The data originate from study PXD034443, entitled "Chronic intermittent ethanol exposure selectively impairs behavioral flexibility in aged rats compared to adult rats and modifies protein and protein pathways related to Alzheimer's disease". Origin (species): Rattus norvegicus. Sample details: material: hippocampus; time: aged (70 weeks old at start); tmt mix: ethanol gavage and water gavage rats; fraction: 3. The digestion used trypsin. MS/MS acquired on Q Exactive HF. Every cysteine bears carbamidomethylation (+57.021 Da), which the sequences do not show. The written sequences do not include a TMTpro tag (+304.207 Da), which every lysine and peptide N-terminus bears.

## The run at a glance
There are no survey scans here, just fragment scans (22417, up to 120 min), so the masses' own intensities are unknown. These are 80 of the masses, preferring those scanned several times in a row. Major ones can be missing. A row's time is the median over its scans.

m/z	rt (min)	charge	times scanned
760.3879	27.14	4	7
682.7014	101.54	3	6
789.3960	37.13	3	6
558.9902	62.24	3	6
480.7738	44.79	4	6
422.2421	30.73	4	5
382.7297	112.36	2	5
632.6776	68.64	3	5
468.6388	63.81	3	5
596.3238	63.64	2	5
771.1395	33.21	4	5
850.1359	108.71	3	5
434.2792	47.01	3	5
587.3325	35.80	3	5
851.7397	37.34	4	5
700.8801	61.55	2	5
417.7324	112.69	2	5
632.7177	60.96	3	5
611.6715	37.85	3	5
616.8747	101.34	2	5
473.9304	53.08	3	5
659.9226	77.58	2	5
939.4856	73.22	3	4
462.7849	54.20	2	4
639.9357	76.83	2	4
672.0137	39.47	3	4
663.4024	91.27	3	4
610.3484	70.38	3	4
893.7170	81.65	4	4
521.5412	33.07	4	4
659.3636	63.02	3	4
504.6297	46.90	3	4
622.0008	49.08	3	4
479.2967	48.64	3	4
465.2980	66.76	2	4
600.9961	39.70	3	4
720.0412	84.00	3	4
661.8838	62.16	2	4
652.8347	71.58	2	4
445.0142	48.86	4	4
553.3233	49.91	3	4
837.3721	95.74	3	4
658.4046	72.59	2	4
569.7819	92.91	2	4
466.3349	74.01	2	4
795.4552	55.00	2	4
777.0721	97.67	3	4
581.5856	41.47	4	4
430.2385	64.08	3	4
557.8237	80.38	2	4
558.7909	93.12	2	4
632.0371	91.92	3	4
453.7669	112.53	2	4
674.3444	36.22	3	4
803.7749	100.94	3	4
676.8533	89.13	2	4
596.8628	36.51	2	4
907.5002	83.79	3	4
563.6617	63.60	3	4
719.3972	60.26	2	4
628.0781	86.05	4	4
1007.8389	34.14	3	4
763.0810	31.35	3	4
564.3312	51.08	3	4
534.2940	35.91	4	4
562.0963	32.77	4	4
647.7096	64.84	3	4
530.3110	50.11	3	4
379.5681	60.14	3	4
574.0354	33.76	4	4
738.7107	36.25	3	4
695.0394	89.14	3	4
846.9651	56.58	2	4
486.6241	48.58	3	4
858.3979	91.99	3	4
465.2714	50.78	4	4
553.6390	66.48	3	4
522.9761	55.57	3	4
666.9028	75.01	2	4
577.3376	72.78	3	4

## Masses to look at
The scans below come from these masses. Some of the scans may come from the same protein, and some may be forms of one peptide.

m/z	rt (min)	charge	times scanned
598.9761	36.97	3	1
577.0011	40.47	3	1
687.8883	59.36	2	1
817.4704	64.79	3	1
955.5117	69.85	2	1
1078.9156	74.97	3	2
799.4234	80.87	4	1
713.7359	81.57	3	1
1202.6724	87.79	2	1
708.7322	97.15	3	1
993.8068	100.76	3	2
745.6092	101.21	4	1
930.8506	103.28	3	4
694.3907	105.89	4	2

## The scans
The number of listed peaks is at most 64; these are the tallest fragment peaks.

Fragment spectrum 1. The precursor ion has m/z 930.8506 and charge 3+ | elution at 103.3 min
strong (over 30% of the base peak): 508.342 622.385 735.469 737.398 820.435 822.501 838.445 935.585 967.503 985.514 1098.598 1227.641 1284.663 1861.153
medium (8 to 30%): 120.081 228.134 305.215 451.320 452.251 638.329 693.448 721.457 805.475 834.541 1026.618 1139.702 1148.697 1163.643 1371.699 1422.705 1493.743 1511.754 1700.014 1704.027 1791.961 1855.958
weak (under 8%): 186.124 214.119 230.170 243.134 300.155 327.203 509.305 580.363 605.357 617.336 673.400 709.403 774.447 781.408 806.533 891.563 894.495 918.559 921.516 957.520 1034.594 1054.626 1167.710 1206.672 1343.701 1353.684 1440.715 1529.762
Matches:
1. M(ox)WVTFLEGSSALNVLSLNGK: 0.99
Identified fragments:
* 120.081 = F immonium
* 186.124 = internal-NV-CO
* 214.119 = internal-NV
* 228.134 = internal-LN
* 243.134 = internal-LE
* 300.155 = internal-LEG
* 305.215 = cleaved tag
* 327.203 = internal-LNV
* 451.320 = y1
* 452.251 = b1
* 508.342 = y2
* 605.357 = y3-NH3
* 622.385 = y3
* 638.329 = b2
* 673.400 = b3-CH4SO
* 709.403 = a3
* 735.469 = y4
* 737.398 = b3
* 774.447 = b4-CH4SO
* 805.475 = y5-NH3
* 820.435 = b4-H2O
* 822.501 = y5
* 838.445 = b4
* 918.559 = y6-NH3
* 921.516 = b5-CH4SO
* 935.585 = y6
* 957.520 = a5
* 967.503 = b5-H2O
* 985.514 = b5
* 1034.594 = b6-CH4SO
* 1098.598 = b6
* 1148.697 = y8
* 1163.643 = b7-CH4SO
* 1227.641 = b7
* 1284.663 = b8
* 1343.701 = a9
* 1353.684 = b9-H2O
* 1371.699 = b9
* 1440.715 = b10-H2O
* 1511.754 = b11-H2O
* 1529.762 = b11
* 1791.961 = b14-CH4SO
* 1855.958 = b14

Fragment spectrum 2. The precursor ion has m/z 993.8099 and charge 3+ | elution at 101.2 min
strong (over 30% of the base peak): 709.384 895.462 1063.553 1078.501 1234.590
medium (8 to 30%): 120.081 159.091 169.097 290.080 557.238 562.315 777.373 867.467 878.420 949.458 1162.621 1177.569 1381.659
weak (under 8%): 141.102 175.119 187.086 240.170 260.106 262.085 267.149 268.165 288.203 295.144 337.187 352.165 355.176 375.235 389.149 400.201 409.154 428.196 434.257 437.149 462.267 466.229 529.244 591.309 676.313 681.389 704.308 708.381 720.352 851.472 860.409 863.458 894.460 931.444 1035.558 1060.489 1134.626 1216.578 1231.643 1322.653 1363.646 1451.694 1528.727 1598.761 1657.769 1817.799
Matches:
1. EQFWPAVCEFFGVEATGEESSIR: 0.99
Identified fragments:
* 120.081 = F immonium
* 141.102 = internal-PA-CO
* 159.091 = W immonium
* 169.097 = internal-PA
* 175.119 = y1
* 260.106 = internal-VC
* 262.085 = internal-CE-CO
* 267.149 = internal-FF-CO
* 268.165 = internal-PAV
* 288.203 = y2
* 290.080 = internal-CE
* 295.144 = internal-FF
* 352.165 = y6-NH3^2
* 355.176 = internal-WPA
* 375.235 = y3
* 389.149 = internal-VCE
* 428.196 = internal-PAVC
* 434.257 = b1
* 437.149 = internal-CEF
* 462.267 = y4
* 466.229 = y9-H2O^2
* 557.238 = internal-PAVCE
* 562.315 = b2
* 591.309 = y5
* 681.389 = a3
* 704.308 = internal-PAVCEF
* 709.384 = b3
* 720.352 = y6
* 777.373 = y7
* 860.409 = y8-H2O
* 867.467 = a4
* 878.420 = y8
* 895.462 = b4
* 931.444 = y9-H2O
* 949.458 = y9
* 1035.558 = a6
* 1060.489 = y10-H2O
* 1063.553 = b6
* 1078.501 = y10
* 1134.626 = a7
* 1162.621 = b7
* 1177.569 = y11
* 1216.578 = y12-H2O
* 1234.590 = y12
* 1322.653 = b8
* 1363.646 = y13-H2O
* 1381.659 = y13
* 1451.694 = b9
* 1528.727 = y14
* 1598.761 = b10
* 1657.769 = y15
* 1817.799 = y16

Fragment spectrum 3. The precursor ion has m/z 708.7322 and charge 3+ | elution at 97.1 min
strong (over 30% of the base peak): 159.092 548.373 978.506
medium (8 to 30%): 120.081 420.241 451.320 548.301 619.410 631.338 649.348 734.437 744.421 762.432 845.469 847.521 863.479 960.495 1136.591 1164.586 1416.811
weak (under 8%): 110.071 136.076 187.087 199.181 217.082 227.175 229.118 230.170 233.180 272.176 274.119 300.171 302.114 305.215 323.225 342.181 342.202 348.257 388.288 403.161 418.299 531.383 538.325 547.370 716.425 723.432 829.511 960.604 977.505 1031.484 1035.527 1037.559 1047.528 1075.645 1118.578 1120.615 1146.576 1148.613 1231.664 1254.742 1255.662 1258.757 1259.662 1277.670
Matches:
1. N(deam)QTLTDWLLDAPK: 0.99
Identified fragments:
* 159.092 = W immonium
* 199.181 = internal-LL-CO
* 217.082 = internal-TD
* 227.175 = internal-LL
* 229.118 = internal-LD
* 272.176 = internal-WL-CO
* 274.119 = internal-DW-CO
* 300.171 = internal-WL
* 302.114 = internal-DW
* 305.215 = cleaved tag
* 342.202 = internal-LLD
* 403.161 = internal-TDW
* 420.241 = b1
* 451.320 = y1
* 548.301 = b2
* 548.373 = y2
* 619.410 = y3
* 631.338 = b3-H2O
* 649.348 = b3
* 716.425 = y4-H2O
* 734.437 = y4
* 744.421 = b4-H2O
* 762.432 = b4
* 829.511 = y5-H2O
* 845.469 = b5-H2O
* 847.521 = y5
* 863.479 = b5
* 960.495 = b6-H2O
* 960.604 = y6
* 978.506 = b6
* 1136.591 = a7
* 1146.576 = b7-H2O
* 1164.586 = b7
* 1259.662 = b8-H2O
* 1277.670 = b8

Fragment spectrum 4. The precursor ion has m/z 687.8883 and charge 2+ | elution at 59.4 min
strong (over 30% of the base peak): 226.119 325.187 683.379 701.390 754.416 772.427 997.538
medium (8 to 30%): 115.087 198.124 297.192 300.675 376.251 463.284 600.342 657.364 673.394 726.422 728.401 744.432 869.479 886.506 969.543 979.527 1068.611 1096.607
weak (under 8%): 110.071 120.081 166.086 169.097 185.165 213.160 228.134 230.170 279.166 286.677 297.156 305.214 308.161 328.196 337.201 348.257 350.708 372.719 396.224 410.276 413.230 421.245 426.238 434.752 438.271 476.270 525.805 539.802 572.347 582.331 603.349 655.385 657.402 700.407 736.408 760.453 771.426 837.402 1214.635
Matches:
1. ASHTAPQVLF: 0.99
Identified fragments:
* 110.071 = H immonium
* 120.081 = F immonium
* 166.086 = y1
* 169.097 = internal-AP
* 185.165 = internal-VL-CO
* 198.124 = internal-PQ-CO
* 213.160 = internal-VL
* 226.119 = internal-PQ
* 228.134 = internal-QV
* 297.156 = internal-APQ
* 305.214 = cleaved tag
* 325.187 = internal-PQV
* 348.257 = a1
* 376.251 = b1
* 396.224 = internal-APQV
* 426.238 = b6-H2O^2
* 438.271 = internal-PQVL
* 463.284 = b2
* 539.802 = b8-H2O^2
* 572.347 = a3
* 582.331 = b3-H2O
* 600.342 = b3
* 603.349 = y5
* 657.364 = y6-NH3
* 673.394 = a4
* 683.379 = b4-H2O
* 701.390 = b4
* 744.432 = a5
* 754.416 = b5-H2O
* 772.427 = b5
* 869.479 = b6
* 969.543 = a7
* 979.527 = b7-H2O
* 997.538 = b7
* 1068.611 = a8
* 1096.607 = b8

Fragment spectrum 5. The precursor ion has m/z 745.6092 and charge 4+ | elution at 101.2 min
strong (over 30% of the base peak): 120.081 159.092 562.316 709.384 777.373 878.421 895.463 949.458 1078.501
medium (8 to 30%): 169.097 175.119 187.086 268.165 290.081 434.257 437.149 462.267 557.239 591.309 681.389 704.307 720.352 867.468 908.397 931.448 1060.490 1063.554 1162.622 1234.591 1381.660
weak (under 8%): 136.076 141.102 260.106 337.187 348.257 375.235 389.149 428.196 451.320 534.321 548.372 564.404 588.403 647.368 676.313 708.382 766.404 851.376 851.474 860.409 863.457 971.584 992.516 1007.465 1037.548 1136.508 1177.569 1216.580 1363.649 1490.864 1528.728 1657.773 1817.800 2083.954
The same neutral mass as scan 2, in a different charge state and at about the same time. Recurring here: that scan's y9, y10, y11, y12, y13, y14, y15 and y16.
Matches:
1. EQFWPAVCEFFGVEATGEESSIR: 0.99
Identified fragments:
* 120.081 = F immonium
* 141.102 = internal-PA-CO
* 159.092 = W immonium
* 169.097 = internal-PA
* 175.119 = y1
* 260.106 = internal-VC
* 268.165 = internal-PAV
* 290.081 = internal-CE
* 375.235 = y3
* 389.149 = internal-VCE
* 428.196 = internal-PAVC
* 434.257 = b1
* 437.149 = internal-CEF
* 462.267 = y4
* 534.321 = a2
* 557.239 = internal-PAVCE
* 562.316 = b2
* 591.309 = y5
* 681.389 = a3
* 704.307 = internal-PAVCEF
* 709.384 = b3
* 720.352 = y6
* 777.373 = y7
* 860.409 = y8-H2O
* 867.468 = a4
* 878.421 = y8
* 895.463 = b4
* 931.448 = y9-H2O
* 949.458 = y9
* 992.516 = b5
* 1060.490 = y10-H2O
* 1063.554 = b6
* 1078.501 = y10
* 1162.622 = b7
* 1177.569 = y11
* 1216.580 = y12-H2O
* 1234.591 = y12
* 1363.649 = y13-H2O
* 1381.660 = y13
* 1528.728 = y14
* 1657.773 = y15
* 1817.800 = y16

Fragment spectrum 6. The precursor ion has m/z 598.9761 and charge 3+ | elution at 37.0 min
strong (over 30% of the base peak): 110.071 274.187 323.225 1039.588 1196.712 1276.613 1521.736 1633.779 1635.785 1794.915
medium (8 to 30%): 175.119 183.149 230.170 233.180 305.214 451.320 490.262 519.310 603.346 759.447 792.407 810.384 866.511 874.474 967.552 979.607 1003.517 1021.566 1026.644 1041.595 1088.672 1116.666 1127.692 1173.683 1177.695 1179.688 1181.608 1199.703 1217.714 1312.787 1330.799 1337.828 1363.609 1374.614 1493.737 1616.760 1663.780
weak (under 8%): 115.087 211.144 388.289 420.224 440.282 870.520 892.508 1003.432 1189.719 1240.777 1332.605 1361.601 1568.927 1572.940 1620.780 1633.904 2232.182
Matches:
1. VDASDEDRISEVR: 0.99
Identified fragments:
* 175.119 = y1
* 274.187 = y2
* 305.214 = cleaved tag
* 490.262 = y4
* 519.310 = b2
* 603.346 = y5
* 759.447 = y6
* 792.407 = b5
* 874.474 = y7
* 1003.517 = y8
* 1276.613 = y11
* 1374.614 = y12-NH3
* 1493.737 = a11
* 1521.736 = b11
* 1794.915 = precursor

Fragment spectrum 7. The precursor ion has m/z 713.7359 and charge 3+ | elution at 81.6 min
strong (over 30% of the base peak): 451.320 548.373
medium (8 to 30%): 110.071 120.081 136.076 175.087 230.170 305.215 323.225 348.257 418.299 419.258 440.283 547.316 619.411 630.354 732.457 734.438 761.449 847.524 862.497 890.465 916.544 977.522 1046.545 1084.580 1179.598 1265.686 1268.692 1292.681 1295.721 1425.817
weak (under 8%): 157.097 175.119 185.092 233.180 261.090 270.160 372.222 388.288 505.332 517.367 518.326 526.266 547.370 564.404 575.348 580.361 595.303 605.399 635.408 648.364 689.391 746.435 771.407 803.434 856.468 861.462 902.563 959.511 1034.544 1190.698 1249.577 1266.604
Relative to scan 3, the neutral mass is about 15.01 Da heavier. The peaks in common include scan 3's y1, y2, y3, y4 and y5. Shifted by that mass: scan 3's b7 to 1179.598, b8 to 1292.681.
Matches:
1. NQTLTDW(ox)LLDAPK: 0.90
Identified fragments:
* 305.215 = cleaved tag
* 419.258 = b1
* 451.320 = y1
* 547.316 = b2
* 548.373 = y2
* 619.411 = y3
* 630.354 = b3-H2O
* 648.364 = b3
* 734.438 = y4
* 761.449 = b4
* 847.524 = y5
* 862.497 = b5
* 959.511 = b6-H2O
* 977.522 = b6
* 1179.598 = b7
* 1292.681 = b8

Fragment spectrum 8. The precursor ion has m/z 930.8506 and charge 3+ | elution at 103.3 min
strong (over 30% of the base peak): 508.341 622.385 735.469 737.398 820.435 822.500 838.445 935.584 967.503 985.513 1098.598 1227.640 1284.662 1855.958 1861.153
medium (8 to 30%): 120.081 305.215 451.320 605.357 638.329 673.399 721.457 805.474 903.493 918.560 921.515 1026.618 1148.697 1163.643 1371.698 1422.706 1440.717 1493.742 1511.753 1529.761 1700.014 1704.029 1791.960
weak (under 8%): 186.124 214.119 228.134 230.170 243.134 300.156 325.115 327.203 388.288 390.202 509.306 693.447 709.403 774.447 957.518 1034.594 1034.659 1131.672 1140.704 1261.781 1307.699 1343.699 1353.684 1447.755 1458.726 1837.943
The same precursor as scan 1 and at about the same time. Recurring here: scan 1's b14, y1, y2, y3, y4, y5, y6 and y8.
Matches:
1. M(ox)WVTFLEGSSALNVLSLNGK: 0.98
Identified fragments:
* 120.081 = F immonium
* 186.124 = internal-NV-CO
* 214.119 = internal-NV
* 228.134 = internal-LN
* 243.134 = internal-LE
* 300.156 = internal-LEG
* 305.215 = cleaved tag
* 327.203 = internal-LNV
* 390.202 = internal-FLE
* 451.320 = y1
* 508.341 = y2
* 605.357 = y3-NH3
* 622.385 = y3
* 638.329 = b2
* 673.399 = b3-CH4SO
* 709.403 = a3
* 735.469 = y4
* 737.398 = b3
* 774.447 = b4-CH4SO
* 805.474 = y5-NH3
* 820.435 = b4-H2O
* 822.500 = y5
* 838.445 = b4
* 918.560 = y6-NH3
* 921.515 = b5-CH4SO
* 935.584 = y6
* 957.518 = a5
* 967.503 = b5-H2O
* 985.513 = b5
* 1034.594 = b6-CH4SO
* 1034.659 = y7
* 1098.598 = b6
* 1131.672 = y8-NH3
* 1148.697 = y8
* 1163.643 = b7-CH4SO
* 1227.640 = b7
* 1261.781 = y9
* 1284.662 = b8
* 1307.699 = b9-CH4SO
* 1343.699 = a9
* 1353.684 = b9-H2O
* 1371.698 = b9
* 1440.717 = b10-H2O
* 1458.726 = b10
* 1511.753 = b11-H2O
* 1529.761 = b11
* 1791.960 = b14-CH4SO
* 1837.943 = b14-H2O
* 1855.958 = b14

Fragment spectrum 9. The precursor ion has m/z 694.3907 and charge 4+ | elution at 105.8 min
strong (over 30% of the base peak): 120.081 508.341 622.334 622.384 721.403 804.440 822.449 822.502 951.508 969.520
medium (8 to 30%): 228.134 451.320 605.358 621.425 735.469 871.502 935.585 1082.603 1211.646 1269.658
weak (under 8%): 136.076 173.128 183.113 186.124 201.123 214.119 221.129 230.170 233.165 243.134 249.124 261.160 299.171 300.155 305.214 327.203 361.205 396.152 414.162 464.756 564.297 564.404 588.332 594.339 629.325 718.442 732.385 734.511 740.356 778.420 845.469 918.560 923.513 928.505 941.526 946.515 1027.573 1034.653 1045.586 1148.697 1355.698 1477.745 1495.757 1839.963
Against scan 1, the neutral mass is about 16.00 Da lighter. Recurring here: that scan's y1, y2, y3, y4, y5, y6 and y8. Moved by the same mass: that scan's b2 to 622.334, b3 to 721.403, b4 to 822.449, b5 to 969.520, b6 to 1082.603.
Matches:
1. MWVTFLEGSSALNVLSLNGK: 0.99
Identified fragments:
* 120.081 = F immonium
* 173.128 = internal-VT-CO
* 183.113 = internal-VT-H2O
* 186.124 = internal-NV-CO
* 201.123 = internal-VT
* 214.119 = internal-NV
* 221.129 = internal-TF-CO
* 228.134 = internal-LN
* 233.165 = internal-FL-CO
* 243.134 = internal-LE
* 249.124 = internal-TF
* 261.160 = internal-FL
* 299.171 = internal-ALN
* 300.155 = internal-LEG
* 305.214 = cleaved tag
* 327.203 = internal-LNV
* 451.320 = y1
* 508.341 = y2
* 594.339 = a2
* 605.358 = y3-NH3
* 622.334 = b2
* 622.384 = y3
* 718.442 = y4-NH3
* 721.403 = b3
* 735.469 = y4
* 804.440 = b4-H2O
* 822.449 = b4
* 822.502 = y5
* 918.560 = y6-NH3
* 935.585 = y6
* 941.526 = a5
* 951.508 = b5-H2O
* 969.520 = b5
* 1027.573 = y17^2
* 1034.653 = y7
* 1082.603 = b6
* 1148.697 = y8
* 1211.646 = b7
* 1355.698 = b9
* 1495.757 = b11-H2O
* 1839.963 = b14

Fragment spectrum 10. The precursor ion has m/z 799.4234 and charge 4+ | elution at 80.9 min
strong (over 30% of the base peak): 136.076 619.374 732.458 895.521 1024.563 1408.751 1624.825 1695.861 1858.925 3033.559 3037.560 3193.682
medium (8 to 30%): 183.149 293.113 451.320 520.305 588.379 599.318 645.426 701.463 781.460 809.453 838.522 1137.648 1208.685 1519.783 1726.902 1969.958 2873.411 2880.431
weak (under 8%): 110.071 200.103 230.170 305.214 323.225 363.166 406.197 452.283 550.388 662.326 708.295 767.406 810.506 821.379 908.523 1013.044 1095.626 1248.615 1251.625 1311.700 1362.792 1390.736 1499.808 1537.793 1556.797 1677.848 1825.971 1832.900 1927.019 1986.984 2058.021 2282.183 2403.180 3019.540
Matches:
1. TNVLYELAQYASEPSEQEHLHK: 0.99
Identified fragments:
* 110.071 = H immonium
* 136.076 = Y immonium
* 200.103 = internal-AQ
* 293.113 = internal-YE
* 305.214 = cleaved tag
* 363.166 = internal-AQY
* 406.197 = internal-LYE
* 451.320 = y1
* 520.305 = b2
* 588.379 = y2
* 619.374 = b3
* 701.463 = y3
* 708.295 = internal-PSEQEH
* 732.458 = b4
* 838.522 = y4
* 895.521 = b5
* 1024.563 = b6
* 1095.626 = y6
* 1137.648 = b7
* 1208.685 = b8
* 1311.700 = y8
* 1390.736 = y9-H2O
* 1408.751 = y9
* 1499.808 = b10
* 1519.783 = y10-H2O
* 1537.793 = y10
* 1624.825 = y11
* 1677.848 = y12-H2O
* 1695.861 = y12
* 1858.925 = y13
* 1969.958 = y14-NH3
* 1986.984 = y14
* 2058.021 = y15

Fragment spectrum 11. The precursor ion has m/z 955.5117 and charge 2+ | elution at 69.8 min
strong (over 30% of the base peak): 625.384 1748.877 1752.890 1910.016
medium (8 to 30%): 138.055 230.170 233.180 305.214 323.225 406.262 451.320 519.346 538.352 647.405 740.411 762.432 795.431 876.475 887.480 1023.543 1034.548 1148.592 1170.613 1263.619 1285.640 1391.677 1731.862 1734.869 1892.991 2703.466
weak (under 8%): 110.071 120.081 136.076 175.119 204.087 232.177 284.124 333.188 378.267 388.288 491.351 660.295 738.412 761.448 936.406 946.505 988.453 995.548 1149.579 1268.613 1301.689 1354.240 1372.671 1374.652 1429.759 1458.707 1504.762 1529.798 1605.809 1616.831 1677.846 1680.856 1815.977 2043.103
Matches:
1. TIQN(deam)NFFDSSK: 0.65
2. TIQNN(deam)FFDSSK: 0.35
The site of the modification is ambiguous.
Identified fragments under the best match:
* 120.081 = F immonium
* 305.214 = cleaved tag
* 378.267 = a1
* 406.262 = b1
* 451.320 = y1
* 491.351 = a2
* 519.346 = b2
* 538.352 = y2
* 625.384 = y3
* 647.405 = b3
* 740.411 = y4
* 762.432 = b4
* 876.475 = b5
* 887.480 = y5
* 946.505 = precursor-H2O^2
* 995.548 = a6
* 1023.543 = b6
* 1034.548 = y6
* 1148.592 = y7
* 1170.613 = b7
* 1263.619 = y8
* 1268.613 = b8-NH3
* 1285.640 = b8
* 1372.671 = b9
* 1374.652 = y9-NH3
* 1391.677 = y9
* 1504.762 = y10
* 1910.016 = precursor

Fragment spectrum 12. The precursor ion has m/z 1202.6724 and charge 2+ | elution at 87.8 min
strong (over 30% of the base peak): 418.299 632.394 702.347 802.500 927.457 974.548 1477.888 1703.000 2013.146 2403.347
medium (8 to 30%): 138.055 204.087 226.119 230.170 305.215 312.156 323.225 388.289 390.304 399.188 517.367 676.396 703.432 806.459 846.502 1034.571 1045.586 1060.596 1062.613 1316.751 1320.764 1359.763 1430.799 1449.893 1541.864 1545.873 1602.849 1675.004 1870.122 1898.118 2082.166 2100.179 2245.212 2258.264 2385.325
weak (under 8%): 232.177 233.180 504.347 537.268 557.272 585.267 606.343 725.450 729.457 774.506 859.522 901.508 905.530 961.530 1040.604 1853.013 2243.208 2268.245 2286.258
Matches:
1. LVDAVGDAKPQPVDSWV: 0.99
Identified fragments:
* 226.119 = internal-PQ
* 305.215 = cleaved tag
* 312.156 = internal-PVD
* 390.304 = a1
* 399.188 = internal-PVDS
* 418.299 = b1
* 504.347 = internal-AK
* 517.367 = b2
* 537.268 = internal-PQPVD
* 585.267 = internal-PVDSW
* 632.394 = b3
* 676.396 = internal-GDAK
* 702.347 = y6
* 703.432 = b4
* 729.457 = internal-AKPQ
* 774.506 = a5
* 802.500 = b5
* 859.522 = b6
* 927.457 = y8
* 974.548 = b7
* 1045.586 = b8
* 1359.763 = y9
* 1430.799 = y10
* 1449.893 = a9
* 1477.888 = b9
* 1602.849 = y12
* 1675.004 = a11
* 1703.000 = b11

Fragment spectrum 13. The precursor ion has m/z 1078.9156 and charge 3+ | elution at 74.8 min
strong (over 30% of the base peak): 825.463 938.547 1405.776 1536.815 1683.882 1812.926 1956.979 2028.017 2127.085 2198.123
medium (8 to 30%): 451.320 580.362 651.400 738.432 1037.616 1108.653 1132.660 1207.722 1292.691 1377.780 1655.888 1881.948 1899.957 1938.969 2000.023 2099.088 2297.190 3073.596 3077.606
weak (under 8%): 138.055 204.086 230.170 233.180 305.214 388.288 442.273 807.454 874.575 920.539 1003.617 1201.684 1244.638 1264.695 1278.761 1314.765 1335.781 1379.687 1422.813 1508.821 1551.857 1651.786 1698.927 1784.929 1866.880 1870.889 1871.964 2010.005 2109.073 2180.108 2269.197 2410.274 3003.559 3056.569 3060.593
Matches:
1. HKEECLMFESGAVAVLSSAEK: 0.99
Identified fragments:
* 305.214 = cleaved tag
* 442.273 = b1
* 451.320 = y1
* 580.362 = y2
* 651.400 = y3
* 738.432 = y4
* 807.454 = y5-H2O
* 825.463 = y5
* 874.575 = b2
* 920.539 = y6-H2O
* 938.547 = y6
* 1003.617 = b3
* 1037.616 = y7
* 1108.653 = y8
* 1132.660 = b4
* 1207.722 = y9
* 1264.695 = a5
* 1278.761 = y10
* 1292.691 = b5
* 1335.781 = y11
* 1377.780 = a6
* 1405.776 = b6
* 1422.813 = y12
* 1508.821 = a7
* 1536.815 = b7
* 1551.857 = y13
* 1655.888 = a8
* 1683.882 = b8
* 1698.927 = y14
* 1784.929 = a9
* 1812.926 = b9
* 1871.964 = a10
* 1881.948 = b10-H2O
* 1899.957 = b10
* 1938.969 = b11-H2O
* 1956.979 = b11
* 2000.023 = a12
* 2010.005 = b12-H2O
* 2028.017 = b12
* 2099.088 = a13
* 2109.073 = b13-H2O
* 2127.085 = b13
* 2180.108 = b14-H2O
* 2198.123 = b14
* 2269.197 = a15
* 2297.190 = b15
* 2410.274 = b16

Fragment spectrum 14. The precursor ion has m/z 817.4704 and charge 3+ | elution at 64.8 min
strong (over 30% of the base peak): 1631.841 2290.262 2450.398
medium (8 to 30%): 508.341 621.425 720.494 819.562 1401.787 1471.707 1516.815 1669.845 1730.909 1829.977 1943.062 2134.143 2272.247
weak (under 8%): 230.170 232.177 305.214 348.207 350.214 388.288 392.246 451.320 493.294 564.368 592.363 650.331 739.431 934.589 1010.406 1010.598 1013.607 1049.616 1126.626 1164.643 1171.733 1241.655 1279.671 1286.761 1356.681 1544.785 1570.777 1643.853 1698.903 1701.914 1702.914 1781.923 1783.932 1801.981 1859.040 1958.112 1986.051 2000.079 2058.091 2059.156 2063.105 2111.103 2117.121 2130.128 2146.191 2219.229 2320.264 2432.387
Matches:
1. STVFKDDDDVVIGK: 0.99
Identified fragments:
* 305.214 = cleaved tag
* 392.246 = b1
* 451.320 = y1
* 493.294 = b2
* 508.341 = y2
* 564.368 = a3
* 592.363 = b3
* 621.425 = y3
* 720.494 = y4
* 739.431 = b4
* 819.562 = y5
* 934.589 = y6
* 1049.616 = y7
* 1164.643 = y8
* 1171.733 = b5
* 1279.671 = y9
* 1286.761 = b6
* 1401.787 = b7
* 1516.815 = b8
* 1631.841 = b9
* 1702.914 = a10
* 1730.909 = b10
* 1801.981 = a11
* 1829.977 = b11
* 1859.040 = y11
* 1943.062 = b12
* 1958.112 = y12
* 2000.079 = b13
* 2059.156 = y13
* 2450.398 = precursor

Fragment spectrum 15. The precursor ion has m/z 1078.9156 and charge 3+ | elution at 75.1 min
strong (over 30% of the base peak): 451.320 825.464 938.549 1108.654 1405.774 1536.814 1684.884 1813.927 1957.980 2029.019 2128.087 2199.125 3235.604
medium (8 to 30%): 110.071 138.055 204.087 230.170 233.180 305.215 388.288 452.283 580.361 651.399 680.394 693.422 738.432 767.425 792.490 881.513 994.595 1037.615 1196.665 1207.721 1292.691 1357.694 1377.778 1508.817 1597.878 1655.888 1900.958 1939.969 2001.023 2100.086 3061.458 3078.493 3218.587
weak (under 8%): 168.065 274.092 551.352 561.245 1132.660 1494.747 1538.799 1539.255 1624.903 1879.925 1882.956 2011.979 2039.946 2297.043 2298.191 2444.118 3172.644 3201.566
Same precursor as scan 13 and at about the same time. Shared peaks include scan 13's y2, y3, y4, y5, y6, y7, y8 and y9.
Matches:
1. HKEECLMFESGAVAVLSSAEK: 0.99
Identified fragments:
* 110.071 = H immonium
* 305.215 = cleaved tag
* 451.320 = y1
* 580.361 = y2
* 651.399 = y3
* 738.432 = y4
* 767.425 = y13-H2O^2
* 825.464 = y5
* 938.549 = y6
* 1037.615 = y7
* 1108.654 = y8
* 1132.660 = b4
* 1207.721 = y9
* 1292.691 = b5
* 1377.778 = a6
* 1405.774 = b6
* 1508.817 = a7
* 1536.814 = b7
* 1939.969 = b11-NH3
Further peaks fit a co-eluting peptide: FVESILSNNTTDDHCQEFVNQK, 3+, precursor 1078.54. Ions: b2 551.352, b3 680.394, y3 693.422, y4 792.490, y7 1196.665, y14 2039.946

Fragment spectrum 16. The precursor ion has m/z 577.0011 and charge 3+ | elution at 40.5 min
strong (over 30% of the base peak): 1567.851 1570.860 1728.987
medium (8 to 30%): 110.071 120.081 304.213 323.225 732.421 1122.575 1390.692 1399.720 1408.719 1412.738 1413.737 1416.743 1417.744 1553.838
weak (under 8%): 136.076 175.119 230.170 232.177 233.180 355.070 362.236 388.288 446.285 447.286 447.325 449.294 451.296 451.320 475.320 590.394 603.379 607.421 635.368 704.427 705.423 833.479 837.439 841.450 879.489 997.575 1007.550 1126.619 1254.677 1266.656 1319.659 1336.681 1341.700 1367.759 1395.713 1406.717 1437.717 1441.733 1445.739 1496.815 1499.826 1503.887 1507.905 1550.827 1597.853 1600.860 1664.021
Matches:
1. GIQEFQDKR: 0.99
Identified fragments:
* 120.081 = F immonium
* 175.119 = y1
* 304.213 = y2^2
* 362.236 = b1
* 447.325 = a2
* 475.320 = b2
* 590.394 = y2-NH3
* 603.379 = b3
* 607.421 = y2
* 704.427 = a4
* 705.423 = y3-NH3
* 732.421 = b4
* 833.479 = y4-NH3
* 879.489 = b5
* 997.575 = y5
* 1007.550 = b6
* 1122.575 = b7
* 1126.619 = y6
* 1254.677 = y7
* 1367.759 = y8
* 1728.987 = precursor

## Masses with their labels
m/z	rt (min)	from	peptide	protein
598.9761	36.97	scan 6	VDASDEDRISEVR	Synj1
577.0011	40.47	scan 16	GIQEFQDKR	Synj1
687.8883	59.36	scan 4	ASHTAPQVLF	Arpc2
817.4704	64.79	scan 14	STVFKDDDDVVIGK	Arpc2
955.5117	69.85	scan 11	TIQN(deam)NFFDSSK (site uncertain)	Synj1
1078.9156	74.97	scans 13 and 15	HKEECLMFESGAVAVLSSAEK	Synj1
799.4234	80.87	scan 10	TNVLYELAQYASEPSEQEHLHK	Por
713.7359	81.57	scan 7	NQTLTDW(ox)LLDAPK	Synj1
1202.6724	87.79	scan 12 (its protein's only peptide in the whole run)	LVDAVGDAKPQPVDSWV	RCG36779 (A6JSG8) (rests on one peptide)
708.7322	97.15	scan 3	N(deam)QTLTDWLLDAPK	Synj1
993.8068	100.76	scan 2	EQFWPAVCEFFGVEATGEESSIR	Por
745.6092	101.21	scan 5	EQFWPAVCEFFGVEATGEESSIR	Por
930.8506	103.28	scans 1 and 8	M(ox)WVTFLEGSSALNVLSLNGK	Synj1
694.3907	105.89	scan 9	MWVTFLEGSSALNVLSLNGK	Synj1

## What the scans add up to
- Scans 1, 3, 6, 7, 8, 9, 11, 13, 15 and 16: 6 peptides of Synaptojanin-1 (Synj1, Q62910). These scans cover residues 26-46, 108-120, 462-472, 555-567, 570-578 and 938-957 of its 1574 residues.
- Scans 2, 5 and 10: 2 peptides of NADPH--cytochrome P450 reductase (Por, P00388). These scans cover residues 221-243 and 383-404 of its 678 residues.
- Scans 4 and 14: 2 peptides of Actin-related protein 2/3 complex subunit 2 (Arpc2, P85970). These scans cover residues 166-179 and 191-200 of its 300 residues.